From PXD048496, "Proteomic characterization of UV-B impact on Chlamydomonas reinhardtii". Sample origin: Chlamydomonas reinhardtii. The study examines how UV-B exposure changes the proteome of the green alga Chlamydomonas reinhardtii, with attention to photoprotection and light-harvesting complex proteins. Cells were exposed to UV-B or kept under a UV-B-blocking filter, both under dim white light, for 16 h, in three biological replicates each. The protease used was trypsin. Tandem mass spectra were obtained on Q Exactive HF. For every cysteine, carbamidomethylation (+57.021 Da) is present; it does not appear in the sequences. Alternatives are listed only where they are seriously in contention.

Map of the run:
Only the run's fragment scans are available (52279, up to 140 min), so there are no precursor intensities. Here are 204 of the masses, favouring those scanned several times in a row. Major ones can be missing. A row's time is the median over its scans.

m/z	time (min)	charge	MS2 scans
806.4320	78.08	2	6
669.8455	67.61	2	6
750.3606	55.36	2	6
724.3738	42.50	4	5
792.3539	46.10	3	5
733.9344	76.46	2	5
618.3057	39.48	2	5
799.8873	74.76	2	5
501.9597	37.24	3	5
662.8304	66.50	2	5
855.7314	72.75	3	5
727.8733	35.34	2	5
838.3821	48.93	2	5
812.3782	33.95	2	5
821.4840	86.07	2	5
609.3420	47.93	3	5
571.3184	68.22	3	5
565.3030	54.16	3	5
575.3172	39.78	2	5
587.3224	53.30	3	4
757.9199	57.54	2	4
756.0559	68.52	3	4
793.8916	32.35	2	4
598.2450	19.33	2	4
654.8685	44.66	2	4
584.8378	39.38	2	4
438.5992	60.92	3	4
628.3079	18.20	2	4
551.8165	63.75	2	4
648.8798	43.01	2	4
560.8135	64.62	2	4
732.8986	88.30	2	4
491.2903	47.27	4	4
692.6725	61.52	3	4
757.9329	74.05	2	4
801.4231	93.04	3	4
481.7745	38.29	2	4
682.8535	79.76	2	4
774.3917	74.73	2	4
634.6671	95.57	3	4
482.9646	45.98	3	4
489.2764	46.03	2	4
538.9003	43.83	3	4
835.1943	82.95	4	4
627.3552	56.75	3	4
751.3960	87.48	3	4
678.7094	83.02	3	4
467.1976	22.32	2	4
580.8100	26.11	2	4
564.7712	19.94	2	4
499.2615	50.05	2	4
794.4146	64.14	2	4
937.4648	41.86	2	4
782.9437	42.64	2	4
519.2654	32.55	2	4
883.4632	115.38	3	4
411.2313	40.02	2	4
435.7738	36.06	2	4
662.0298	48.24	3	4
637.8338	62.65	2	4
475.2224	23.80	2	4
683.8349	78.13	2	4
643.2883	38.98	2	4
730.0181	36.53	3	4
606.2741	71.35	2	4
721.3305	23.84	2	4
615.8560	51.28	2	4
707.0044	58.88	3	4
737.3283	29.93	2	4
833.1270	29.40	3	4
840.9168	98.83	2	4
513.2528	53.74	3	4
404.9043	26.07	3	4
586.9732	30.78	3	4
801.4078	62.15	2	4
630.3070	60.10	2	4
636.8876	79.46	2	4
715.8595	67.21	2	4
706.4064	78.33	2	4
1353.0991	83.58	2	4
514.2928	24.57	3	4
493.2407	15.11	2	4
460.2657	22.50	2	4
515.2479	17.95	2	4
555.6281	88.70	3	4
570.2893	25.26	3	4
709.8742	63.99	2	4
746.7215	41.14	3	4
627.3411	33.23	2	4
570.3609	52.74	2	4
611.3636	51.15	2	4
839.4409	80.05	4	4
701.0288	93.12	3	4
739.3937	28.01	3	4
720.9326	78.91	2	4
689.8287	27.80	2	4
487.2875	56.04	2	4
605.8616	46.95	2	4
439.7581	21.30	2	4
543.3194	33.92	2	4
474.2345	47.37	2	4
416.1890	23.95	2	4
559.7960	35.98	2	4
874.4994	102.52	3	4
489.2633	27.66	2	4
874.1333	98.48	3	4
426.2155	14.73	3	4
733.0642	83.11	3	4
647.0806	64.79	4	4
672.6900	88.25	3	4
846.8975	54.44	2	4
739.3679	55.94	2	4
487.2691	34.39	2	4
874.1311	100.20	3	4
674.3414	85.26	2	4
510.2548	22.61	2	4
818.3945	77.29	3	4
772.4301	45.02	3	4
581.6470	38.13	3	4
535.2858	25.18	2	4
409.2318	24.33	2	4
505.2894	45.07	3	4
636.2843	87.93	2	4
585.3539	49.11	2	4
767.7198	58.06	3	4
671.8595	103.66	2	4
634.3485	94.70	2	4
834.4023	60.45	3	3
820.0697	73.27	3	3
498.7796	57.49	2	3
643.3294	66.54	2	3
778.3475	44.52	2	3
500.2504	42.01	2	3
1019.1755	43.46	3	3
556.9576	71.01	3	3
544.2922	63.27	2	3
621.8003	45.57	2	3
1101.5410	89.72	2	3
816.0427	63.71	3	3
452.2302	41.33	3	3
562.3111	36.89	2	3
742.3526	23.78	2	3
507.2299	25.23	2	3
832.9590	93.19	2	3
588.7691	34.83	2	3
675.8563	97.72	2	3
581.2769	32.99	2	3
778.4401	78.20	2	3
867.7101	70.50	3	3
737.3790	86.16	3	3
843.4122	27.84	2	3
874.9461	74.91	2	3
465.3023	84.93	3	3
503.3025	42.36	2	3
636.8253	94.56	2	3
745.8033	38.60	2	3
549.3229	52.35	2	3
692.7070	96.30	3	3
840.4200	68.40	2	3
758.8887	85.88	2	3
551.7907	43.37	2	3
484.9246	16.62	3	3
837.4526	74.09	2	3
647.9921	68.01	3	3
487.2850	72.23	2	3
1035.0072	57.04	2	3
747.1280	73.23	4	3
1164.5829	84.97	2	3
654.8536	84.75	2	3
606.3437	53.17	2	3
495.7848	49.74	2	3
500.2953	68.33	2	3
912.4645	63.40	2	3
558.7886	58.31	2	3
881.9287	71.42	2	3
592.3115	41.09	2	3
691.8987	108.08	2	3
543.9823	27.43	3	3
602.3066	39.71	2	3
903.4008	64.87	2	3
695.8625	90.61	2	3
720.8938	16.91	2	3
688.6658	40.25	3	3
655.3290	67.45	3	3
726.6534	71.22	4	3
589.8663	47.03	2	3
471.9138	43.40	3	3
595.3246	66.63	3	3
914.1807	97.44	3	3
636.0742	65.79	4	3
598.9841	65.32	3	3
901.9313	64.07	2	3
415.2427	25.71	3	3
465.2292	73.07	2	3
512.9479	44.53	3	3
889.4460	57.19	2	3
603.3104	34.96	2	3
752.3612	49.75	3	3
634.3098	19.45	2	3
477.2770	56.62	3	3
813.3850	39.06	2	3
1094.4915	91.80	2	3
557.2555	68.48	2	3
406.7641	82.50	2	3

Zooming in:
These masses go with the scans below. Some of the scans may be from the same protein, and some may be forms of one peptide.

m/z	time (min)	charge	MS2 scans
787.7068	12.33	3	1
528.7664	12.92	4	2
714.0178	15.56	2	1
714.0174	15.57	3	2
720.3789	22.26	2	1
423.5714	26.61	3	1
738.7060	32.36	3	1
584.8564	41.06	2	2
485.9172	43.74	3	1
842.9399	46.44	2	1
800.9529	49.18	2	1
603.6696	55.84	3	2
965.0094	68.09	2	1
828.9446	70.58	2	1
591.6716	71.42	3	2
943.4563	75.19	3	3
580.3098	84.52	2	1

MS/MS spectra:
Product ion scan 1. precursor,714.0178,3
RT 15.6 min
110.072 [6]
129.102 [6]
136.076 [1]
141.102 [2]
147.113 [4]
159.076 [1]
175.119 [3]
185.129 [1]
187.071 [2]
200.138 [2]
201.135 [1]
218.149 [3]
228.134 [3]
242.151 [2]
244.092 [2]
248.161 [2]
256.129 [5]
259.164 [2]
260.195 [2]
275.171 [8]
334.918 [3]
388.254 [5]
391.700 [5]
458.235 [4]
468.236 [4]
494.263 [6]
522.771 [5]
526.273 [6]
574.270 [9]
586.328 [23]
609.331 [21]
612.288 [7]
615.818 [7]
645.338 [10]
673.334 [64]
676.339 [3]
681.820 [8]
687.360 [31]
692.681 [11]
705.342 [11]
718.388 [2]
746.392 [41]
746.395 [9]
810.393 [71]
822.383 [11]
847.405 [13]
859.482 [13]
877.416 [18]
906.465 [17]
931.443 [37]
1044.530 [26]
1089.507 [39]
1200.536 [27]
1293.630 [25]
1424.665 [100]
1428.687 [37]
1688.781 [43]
Ions assigned: b6 (810.393); b5 (673.334); b15-CH4SO (1688.781); b6-CH4SO (746.392); y11 (1089.507); y12-NH3 (1200.536); b11 (1293.630); b5-CH4SO (609.331); y8 (847.405); b7-CH4SO (859.482); precursor-CH4SO+++ (692.681); a5 (645.338); b4 (574.270); y3 (275.171); b8++ (526.273); y1-H2O (129.102); imm(H) (110.072); y4 (388.254); y1 (147.113); y2 (218.149); y2-H2O (200.138); int. IGA (242.151)
Ranking:
* [Formyl]-M[Oxidation]REIVHIQGGQCGNQIGAK (confidence 75%)
From: Tubulin beta-1/beta-2 chain (TUBB1, P04690), if the peptide is right

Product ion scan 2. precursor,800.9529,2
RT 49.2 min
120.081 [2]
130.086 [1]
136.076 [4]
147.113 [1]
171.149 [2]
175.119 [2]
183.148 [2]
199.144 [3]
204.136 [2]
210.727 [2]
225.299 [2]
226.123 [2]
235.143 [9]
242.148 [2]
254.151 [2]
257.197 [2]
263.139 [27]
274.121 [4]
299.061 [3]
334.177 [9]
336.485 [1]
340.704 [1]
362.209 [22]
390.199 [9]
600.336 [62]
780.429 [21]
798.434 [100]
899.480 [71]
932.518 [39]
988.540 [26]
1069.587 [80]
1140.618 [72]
Ions assigned: y8 (798.434); y11 (1069.587); y12 (1140.618); y9 (899.480); y6 (600.336); b2 (263.139); b3 (362.209); y8-H2O (780.429); a2 (235.143); y4 (390.199); imm(Y) (136.076); int. VV (199.144); int. VV-CO (171.149); int. AGI (242.148); y2 (204.136); y1 (147.113); y1-NH3 (130.086)
Ranking:
* YVVVAGITPTPLGEGK (confidence 99%)
From: Formate--tetrahydrofolate ligase (CHLRE_13g566000v5, A0A2K3CZE0)

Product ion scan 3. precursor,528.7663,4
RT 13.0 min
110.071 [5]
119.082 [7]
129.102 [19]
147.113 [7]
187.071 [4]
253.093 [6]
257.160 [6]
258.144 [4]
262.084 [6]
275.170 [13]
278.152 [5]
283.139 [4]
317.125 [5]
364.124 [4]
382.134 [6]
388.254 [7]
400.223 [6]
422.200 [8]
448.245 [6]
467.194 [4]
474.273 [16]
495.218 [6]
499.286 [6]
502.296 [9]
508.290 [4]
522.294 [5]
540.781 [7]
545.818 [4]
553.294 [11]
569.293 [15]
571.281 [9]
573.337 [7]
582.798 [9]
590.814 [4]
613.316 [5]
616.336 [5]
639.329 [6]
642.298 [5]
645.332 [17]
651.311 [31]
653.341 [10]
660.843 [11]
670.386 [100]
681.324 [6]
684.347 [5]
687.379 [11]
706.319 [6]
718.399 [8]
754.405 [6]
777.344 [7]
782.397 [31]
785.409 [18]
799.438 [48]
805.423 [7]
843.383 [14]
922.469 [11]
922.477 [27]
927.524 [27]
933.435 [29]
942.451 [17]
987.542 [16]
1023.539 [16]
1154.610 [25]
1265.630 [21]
Ions assigned: b6 (782.397); b11 (1265.630); y1-H2O (129.102); b5 (645.332); b8 (1023.539); b10++ (569.293); y3 (275.170); y7 (687.379); b6-CH4SO (718.399); b9++ (540.781); y4 (388.254); y1 (147.113); a6 (754.405); y5-NH3 (499.286); b7++ (448.245); y3-H2O (257.160); imm(H) (110.071); y3-NH3 (258.144)
Ranking:
* M[Oxidation]REIVHIQGGQCGNQIGAK (confidence 99%)
From: Tubulin beta-1/beta-2 chain (TUBB1, P04690)
Likely interfering peptide: TCGVIEHDPAGGIQK (3+), giving b2 (262.084); y5 (502.296); y6 (573.337); y7 (670.386); y8 (785.409); y9 (922.469)

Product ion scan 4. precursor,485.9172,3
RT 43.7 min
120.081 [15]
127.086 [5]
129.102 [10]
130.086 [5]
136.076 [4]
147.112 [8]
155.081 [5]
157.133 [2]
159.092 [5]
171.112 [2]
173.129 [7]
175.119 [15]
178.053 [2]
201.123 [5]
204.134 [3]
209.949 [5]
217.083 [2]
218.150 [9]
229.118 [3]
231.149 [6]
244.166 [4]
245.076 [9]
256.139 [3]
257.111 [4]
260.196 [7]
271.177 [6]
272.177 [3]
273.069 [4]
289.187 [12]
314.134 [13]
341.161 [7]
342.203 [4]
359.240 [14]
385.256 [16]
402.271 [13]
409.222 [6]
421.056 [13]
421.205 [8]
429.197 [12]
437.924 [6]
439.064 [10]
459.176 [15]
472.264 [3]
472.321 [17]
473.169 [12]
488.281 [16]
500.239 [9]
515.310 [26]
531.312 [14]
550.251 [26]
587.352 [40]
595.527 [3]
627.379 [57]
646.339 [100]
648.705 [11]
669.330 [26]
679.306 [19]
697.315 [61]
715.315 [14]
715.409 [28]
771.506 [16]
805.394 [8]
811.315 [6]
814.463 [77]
Ions assigned: y6 (646.339); b5 (697.315); b4 (550.251); b5-H2O (679.306); imm(F) (120.081); y5 (531.312); y4 (402.271); y3 (289.187); int. DELA (429.197); y1-H2O (129.102); y2 (218.150); y1 (147.112); b3 (421.205); y3-H2O (271.177); y2-NH3 (201.123); y1-NH3 (130.086); imm(Y) (136.076)
Ranking:
* KYEEFIDELAAK (confidence 99%)
From: prolycopene isomerase (CHLRE_16g651923v5, A0A2K3CSZ6)

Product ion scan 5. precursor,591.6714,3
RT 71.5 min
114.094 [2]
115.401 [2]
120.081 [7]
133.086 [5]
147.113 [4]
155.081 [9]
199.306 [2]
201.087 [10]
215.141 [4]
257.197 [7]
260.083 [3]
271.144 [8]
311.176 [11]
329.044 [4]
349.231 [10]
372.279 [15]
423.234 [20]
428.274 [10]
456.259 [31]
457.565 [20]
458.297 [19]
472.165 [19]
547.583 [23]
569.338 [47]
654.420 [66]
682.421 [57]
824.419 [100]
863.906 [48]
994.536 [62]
Ions assigned: y7 (824.419); y9 (994.536); b6 (682.421); b5 (569.338); b4 (456.259); y3 (423.234); int. PG (155.081); imm(F) (120.081)
Ranking:
* RLDAILPGLSSNITFR (confidence 90%)
From: prolycopene isomerase (CHLRE_16g651923v5, A0A2K3CSZ6)

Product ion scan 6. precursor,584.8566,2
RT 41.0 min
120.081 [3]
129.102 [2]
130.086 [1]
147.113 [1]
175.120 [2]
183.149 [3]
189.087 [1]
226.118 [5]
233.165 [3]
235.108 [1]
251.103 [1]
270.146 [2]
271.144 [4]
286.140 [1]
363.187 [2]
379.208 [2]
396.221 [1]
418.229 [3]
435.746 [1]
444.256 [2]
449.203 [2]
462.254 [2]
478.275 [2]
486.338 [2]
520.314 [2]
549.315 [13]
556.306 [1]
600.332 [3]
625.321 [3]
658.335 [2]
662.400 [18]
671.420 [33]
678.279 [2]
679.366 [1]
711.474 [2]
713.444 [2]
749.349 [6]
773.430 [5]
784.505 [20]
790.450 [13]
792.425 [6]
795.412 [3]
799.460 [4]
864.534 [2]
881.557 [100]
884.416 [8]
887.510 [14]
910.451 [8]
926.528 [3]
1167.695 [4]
Ions assigned: y8 (881.557); y6 (671.420); y7 (784.505); y8-NH3 (864.534); y1 (175.120); b3-H2O (270.146); y4 (486.338); b2 (189.087); int. PLGQ (396.221)
Ranking:
* TSVPLGQVLVR (confidence 99%)
From: NAR1.5 (Q6IYG3)
Likely interfering peptide: YDPQIAVFGR (2+), giving y3 (379.208); y4 (478.275); y5 (549.315); y6 (662.400); y8 (887.510)

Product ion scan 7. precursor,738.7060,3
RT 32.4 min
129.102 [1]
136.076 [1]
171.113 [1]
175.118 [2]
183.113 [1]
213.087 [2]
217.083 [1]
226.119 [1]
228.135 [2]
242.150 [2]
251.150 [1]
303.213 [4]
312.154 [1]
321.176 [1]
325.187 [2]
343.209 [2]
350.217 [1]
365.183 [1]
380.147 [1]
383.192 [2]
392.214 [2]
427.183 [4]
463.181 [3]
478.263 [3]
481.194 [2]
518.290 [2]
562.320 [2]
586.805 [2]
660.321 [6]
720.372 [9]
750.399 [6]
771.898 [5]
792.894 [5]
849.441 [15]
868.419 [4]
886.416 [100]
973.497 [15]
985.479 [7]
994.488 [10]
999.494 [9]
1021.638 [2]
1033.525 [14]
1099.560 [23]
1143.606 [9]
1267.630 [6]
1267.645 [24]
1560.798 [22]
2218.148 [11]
Ions assigned: y11 (1099.560); y15 (1560.798); y19-NH3++ (985.479); y8 (750.399); y15-H2O++ (771.898); int. PDVD (427.183); y6 (562.320); y4 (392.214); b2 (228.135); b3 (325.187); int. GLA (242.150); int. PDV (312.154); y3 (321.176); imm(Y) (136.076); y1-H2O (129.102)
Ranking:
* INPDVDPQVHSYVSTGLASSK (confidence 90%)
From: diaminopimelate decarboxylase (CHLRE_01g050100v5, A8HNC0)

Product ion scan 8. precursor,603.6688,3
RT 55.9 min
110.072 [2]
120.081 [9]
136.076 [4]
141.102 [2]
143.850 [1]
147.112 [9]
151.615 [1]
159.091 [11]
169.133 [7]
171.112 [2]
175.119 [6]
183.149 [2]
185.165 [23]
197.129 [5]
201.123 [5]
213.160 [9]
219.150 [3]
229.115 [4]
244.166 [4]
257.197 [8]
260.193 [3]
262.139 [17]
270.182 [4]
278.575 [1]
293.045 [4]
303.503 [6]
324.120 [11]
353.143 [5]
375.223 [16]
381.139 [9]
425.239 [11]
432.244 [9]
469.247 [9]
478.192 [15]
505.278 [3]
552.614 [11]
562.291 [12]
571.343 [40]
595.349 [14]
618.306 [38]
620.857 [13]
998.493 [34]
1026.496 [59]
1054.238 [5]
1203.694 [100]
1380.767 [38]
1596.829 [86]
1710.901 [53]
Ions assigned: y14 (1596.829); y5 (571.343); y12 (1380.767); a2 (185.165); y2 (262.139); y3 (375.223); int. PVID (425.239); imm(W) (159.091); b2 (213.160); y1 (147.112)
Ranking:
* VLTDLGREPAWPVIDK (confidence 80%)
From: prolycopene isomerase (CHLRE_16g651923v5, A0A2K3CSZ6), if the peptide is right

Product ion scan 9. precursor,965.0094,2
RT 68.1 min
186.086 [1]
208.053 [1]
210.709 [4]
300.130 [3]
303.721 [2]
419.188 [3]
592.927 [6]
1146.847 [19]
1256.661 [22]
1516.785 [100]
Ions assigned: y13 (1516.785); y11 (1256.661); b3 (300.130); b2 (186.086)
Ranking:
* ANNLPYPLVTDENSILR (confidence 90%)
From: thioredoxin-dependent peroxiredoxin (CHLRE_10g422300v5, A8ICK6)

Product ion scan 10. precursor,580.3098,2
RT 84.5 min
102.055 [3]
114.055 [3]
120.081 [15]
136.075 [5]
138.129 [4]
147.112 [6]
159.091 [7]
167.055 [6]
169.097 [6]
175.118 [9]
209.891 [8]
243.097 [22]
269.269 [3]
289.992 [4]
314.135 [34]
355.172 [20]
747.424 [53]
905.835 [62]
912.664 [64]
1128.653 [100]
Ions assigned: y6 (747.424); b3 (314.135); b2 (243.097); imm(F) (120.081); imm(W) (159.091); y1 (147.112); b1 (114.055); imm(E) (102.055)
Ranking:
* [Acetyl]-AEAVPAWVFK (confidence 99%)
From: Uncharacterized protein (CHLRE_12g499150v5, A0A2K3D3C9)

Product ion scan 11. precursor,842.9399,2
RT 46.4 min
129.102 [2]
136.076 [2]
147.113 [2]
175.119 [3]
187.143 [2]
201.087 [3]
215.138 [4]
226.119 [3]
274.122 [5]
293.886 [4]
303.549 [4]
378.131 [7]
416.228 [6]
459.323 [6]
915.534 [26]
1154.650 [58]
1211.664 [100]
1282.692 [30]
Ions assigned: y13 (1211.664); y12 (1154.650); y14 (1282.692); y9 (915.534); b3 (274.122); int. LT (215.138); y1 (175.119); int. AE (201.087); int. AGP (226.119); int. LT-CO (187.143)
Ranking:
* MAAEAGPAAGLTIAEGVR (confidence 90%)
From: FAD dependent oxidoreductase domain-containing protein (CHLRE_06g310950v5, A0A2K3DRP2)

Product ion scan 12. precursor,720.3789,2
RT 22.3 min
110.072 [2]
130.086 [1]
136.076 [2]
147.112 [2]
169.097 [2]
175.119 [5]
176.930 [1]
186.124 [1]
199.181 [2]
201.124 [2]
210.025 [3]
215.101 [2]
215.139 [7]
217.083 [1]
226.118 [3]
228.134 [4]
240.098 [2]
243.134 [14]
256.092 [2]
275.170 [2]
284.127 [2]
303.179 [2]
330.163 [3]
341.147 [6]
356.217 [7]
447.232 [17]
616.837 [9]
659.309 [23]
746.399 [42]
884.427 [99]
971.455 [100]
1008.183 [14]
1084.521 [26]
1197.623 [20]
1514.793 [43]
Ions assigned: y9 (971.455); y8 (884.427); y6 (659.309); y11 (1197.623); y4 (447.232); b2 (243.134); a2 (215.139); b3 (356.217); int. QPD (341.147); y1 (175.119); int. PQ (226.118); y6++ (330.163); y2 (303.179); int. LS (201.124)
Ranking:
* EILLSPQPDGSQR (confidence 99%)
From: prolycopene isomerase (CHLRE_16g651923v5, A0A2K3CSZ6)

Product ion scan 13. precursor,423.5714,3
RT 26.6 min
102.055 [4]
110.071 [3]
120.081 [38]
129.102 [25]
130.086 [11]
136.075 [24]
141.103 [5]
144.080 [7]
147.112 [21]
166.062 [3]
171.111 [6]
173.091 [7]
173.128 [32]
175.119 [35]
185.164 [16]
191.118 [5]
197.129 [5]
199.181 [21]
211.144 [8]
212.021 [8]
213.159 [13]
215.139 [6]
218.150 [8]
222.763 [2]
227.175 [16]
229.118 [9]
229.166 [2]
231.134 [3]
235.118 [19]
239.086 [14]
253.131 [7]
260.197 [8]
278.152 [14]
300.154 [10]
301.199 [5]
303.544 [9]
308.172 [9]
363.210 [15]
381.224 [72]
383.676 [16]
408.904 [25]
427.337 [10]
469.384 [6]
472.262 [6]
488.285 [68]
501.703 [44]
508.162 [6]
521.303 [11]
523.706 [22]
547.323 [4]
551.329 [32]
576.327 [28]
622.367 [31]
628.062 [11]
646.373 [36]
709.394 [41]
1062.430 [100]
Ions assigned: y3 (381.224); y7 (709.394); imm(F) (120.081); y5 (551.329); y6 (622.367); y1-H2O (129.102); y1 (147.112); a2 (185.164); b2 (213.159); y1-NH3 (130.086); int. VEA (300.154); y3++ (191.118); imm(E) (102.055); imm(H) (110.071)
Ranking:
* LVEAFSAGLPHK (confidence 99%)
From: NIPSNAP domain-containing protein (CHLRE_01g015750v5, A0A2K3E5U6)

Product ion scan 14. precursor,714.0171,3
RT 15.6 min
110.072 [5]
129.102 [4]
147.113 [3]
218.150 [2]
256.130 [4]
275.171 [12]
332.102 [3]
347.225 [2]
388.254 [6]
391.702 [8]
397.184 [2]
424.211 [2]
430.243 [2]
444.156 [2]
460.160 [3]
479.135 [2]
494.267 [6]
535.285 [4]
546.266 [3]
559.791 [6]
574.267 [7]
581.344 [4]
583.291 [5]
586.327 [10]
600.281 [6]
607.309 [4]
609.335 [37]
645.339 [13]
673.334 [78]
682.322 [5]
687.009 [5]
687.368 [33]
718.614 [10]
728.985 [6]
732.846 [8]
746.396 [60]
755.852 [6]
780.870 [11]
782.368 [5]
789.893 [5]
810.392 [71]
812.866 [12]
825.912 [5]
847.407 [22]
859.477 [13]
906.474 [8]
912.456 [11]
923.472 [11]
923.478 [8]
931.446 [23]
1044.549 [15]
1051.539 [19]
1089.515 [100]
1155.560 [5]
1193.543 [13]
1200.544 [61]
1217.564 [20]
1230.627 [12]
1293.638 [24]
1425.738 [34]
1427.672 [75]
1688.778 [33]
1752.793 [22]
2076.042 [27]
Relative to scan 3, the neutral mass is about 27.99 Da heavier. Shared peaks include scan 3's y1, y3, y4 and y7. Moved by the same mass, divided by the ion's charge: scan 3's b5 to 673.334, b6 to 810.392, b8 to 1051.539, b10++ to 583.291, b11 to 1293.638.
Ions assigned: y11 (1089.515); b5 (673.334); b6 (810.392); y12-NH3 (1200.544); b6-CH4SO (746.396); b5-CH4SO (609.335); y7 (687.368); b11 (1293.638); b15 (1752.793); y8 (847.407); y12 (1217.564); b8 (1051.539); a5 (645.339); b7-CH4SO (859.477); b14++ (812.866); y3 (275.171); b7 (923.478); b4 (574.267); b13++ (755.852); y4 (388.254); imm(H) (110.072); b10++ (583.291); y1-H2O (129.102); y1 (147.113); b9-NH3++ (546.266); int. CGN (332.102); int. QCGN (460.160); y2 (218.150); b3-NH3 (444.156); b6-NH3++ (397.184); y8++ (424.211)
Ranking:
* [Formyl]-M[Oxidation]REIVHIQGGQCGNQIGAK (confidence 80%)
From: Tubulin beta-1/beta-2 chain (TUBB1, P04690), if the peptide is right

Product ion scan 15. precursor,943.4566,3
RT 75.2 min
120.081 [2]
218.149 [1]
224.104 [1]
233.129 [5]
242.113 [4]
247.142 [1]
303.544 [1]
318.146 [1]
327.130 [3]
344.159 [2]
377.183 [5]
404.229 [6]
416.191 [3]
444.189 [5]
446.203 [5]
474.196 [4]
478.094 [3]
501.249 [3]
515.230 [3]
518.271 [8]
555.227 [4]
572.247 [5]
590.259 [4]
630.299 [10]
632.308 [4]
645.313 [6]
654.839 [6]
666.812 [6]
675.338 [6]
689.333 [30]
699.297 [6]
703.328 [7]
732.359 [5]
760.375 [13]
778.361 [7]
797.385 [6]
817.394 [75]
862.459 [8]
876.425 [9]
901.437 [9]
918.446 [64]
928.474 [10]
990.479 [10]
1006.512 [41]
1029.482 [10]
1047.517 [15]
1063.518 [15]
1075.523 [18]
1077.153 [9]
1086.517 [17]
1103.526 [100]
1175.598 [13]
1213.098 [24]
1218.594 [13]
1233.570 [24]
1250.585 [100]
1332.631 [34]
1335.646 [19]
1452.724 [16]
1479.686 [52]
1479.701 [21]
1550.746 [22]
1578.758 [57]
Ions assigned: y12 (1250.585); y11 (1103.526); y8 (817.394); y9 (918.446); b14 (1578.758); b9 (1006.512); b12 (1332.631); y6 (689.333); y12-NH3 (1233.570); b13 (1479.701); b10-NH3 (1086.517); y19++ (1063.518); y7 (760.375); b11 (1218.594); y10-NH3 (1029.482); y4 (518.271); b7 (703.328); y3 (404.229); y15-NH3++ (797.385); b12++ (666.812); y13++ (675.338); b5-H2O (444.189); b6-H2O (572.247); int. PYGQ (446.203); int. PDNF (474.196); y5 (632.308); b6 (590.259); b3 (242.113); y4-NH3 (501.249); int. PDN (327.130); imm(F) (120.081); y2 (218.149); int. GPY (318.146); int. FV (247.142); b3-H2O (224.104)
Ranking:
* SGPYGQIFRPDNFVFGQTGAGNNWAK (confidence 99%)
From: Tubulin beta-1/beta-2 chain (TUBB1, P04690)

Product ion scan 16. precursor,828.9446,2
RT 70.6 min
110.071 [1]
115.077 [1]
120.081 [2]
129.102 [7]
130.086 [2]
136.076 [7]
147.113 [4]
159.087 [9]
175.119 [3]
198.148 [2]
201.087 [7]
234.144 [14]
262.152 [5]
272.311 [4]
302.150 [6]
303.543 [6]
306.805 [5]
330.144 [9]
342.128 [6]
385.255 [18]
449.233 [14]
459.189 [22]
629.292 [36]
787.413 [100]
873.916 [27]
Ions assigned: y7 (787.413); b6 (629.292); b4 (459.189); y2 (234.144); b3 (330.144); int. AE (201.087); y1-H2O (129.102); int. PED (342.128); a3 (302.150); y1 (147.113); y1-NH3 (130.086); imm(F) (120.081)
Ranking:
* [Gln->pyro-Glu]-QFAELGLKPEDVISK (confidence 90%)
From: Protein TIC 40, chloroplastic (CHLRE_12g508000v5, A0A2K3D2S0)

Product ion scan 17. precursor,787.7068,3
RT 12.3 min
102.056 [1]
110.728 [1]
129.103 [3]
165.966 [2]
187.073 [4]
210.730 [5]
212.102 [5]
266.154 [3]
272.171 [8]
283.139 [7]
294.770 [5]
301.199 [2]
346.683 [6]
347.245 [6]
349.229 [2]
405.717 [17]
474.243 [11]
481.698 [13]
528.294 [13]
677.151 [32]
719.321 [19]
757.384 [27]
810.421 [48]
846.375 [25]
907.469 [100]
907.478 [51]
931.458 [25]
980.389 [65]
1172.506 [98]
Ions assigned: b10 (1172.506); y9 (907.478); y8 (810.421); b13-NH3++ (719.321); y8++ (405.717); y5 (528.294); int. PNA (283.139); int. PN (212.102); b3-H2O (349.229); imm(E) (102.056)
Ranking:
* RPIDEEDTTDPNAPPGQGPQAR (confidence 60%)
From: RING-type domain-containing protein (CHLRE_10g453350v5, A0A2K3DBC3), if the peptide is right

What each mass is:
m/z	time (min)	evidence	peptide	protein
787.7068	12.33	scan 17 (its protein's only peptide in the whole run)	RPIDEEDTTDPNAPPGQGPQAR (uncertain)	RING-type domain-containing protein (A0A2K3DBC3), if the peptide is right (rests on one peptide)
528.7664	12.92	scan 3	M[Oxidation]REIVHIQGGQCGNQIGAK	TUBB1
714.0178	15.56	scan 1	[Formyl]-M[Oxidation]REIVHIQGGQCGNQIGAK (uncertain)	TUBB1, if the peptide is right
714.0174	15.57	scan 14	[Formyl]-M[Oxidation]REIVHIQGGQCGNQIGAK (uncertain)	TUBB1, if the peptide is right
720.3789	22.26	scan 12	EILLSPQPDGSQR	prolycopene isomerase (A0A2K3CSZ6)
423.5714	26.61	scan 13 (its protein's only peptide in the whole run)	LVEAFSAGLPHK	NIPSNAP domain-containing protein (A0A2K3E5U6) (rests on one peptide)
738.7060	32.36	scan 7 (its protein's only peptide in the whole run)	INPDVDPQVHSYVSTGLASSK	diaminopimelate decarboxylase (A8HNC0) (rests on one peptide)
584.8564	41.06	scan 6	TSVPLGQVLVR	NAR1.5 (Q6IYG3)
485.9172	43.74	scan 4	KYEEFIDELAAK	prolycopene isomerase (A0A2K3CSZ6)
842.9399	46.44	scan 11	MAAEAGPAAGLTIAEGVR	FAD dependent oxidoreductase domain-containing protein (A0A2K3DRP2)
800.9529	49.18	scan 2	YVVVAGITPTPLGEGK	Formate--tetrahydrofolate ligase (A0A2K3CZE0)
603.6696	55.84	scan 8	VLTDLGREPAWPVIDK (uncertain)	prolycopene isomerase (A0A2K3CSZ6), if the peptide is right
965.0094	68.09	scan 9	ANNLPYPLVTDENSILR	thioredoxin-dependent peroxiredoxin (A8ICK6)
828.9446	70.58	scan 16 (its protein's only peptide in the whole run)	[Gln->pyro-Glu]-QFAELGLKPEDVISK	Protein TIC 40, chloroplastic (A0A2K3D2S0) (rests on one peptide)
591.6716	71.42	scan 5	RLDAILPGLSSNITFR	prolycopene isomerase (A0A2K3CSZ6)
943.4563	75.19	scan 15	SGPYGQIFRPDNFVFGQTGAGNNWAK	TUBB1
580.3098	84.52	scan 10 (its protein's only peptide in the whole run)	[Acetyl]-AEAVPAWVFK	Uncharacterized protein (A0A2K3D3C9) (rests on one peptide)

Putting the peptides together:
- Scans 3 and 15: 2 peptides of Tubulin beta-1/beta-2 chain (TUBB1, P04690). These scans cover residues 1-19 and 78-103 of its 443 residues. Scans 1 and 14 may belong here too.
- Scans 4, 5 and 12: 3 peptides of prolycopene isomerase (CHLRE_16g651923v5, A0A2K3CSZ6). These scans cover residues 196-207, 347-359 and 501-516 of its 614 residues. Scan 8 may belong here too.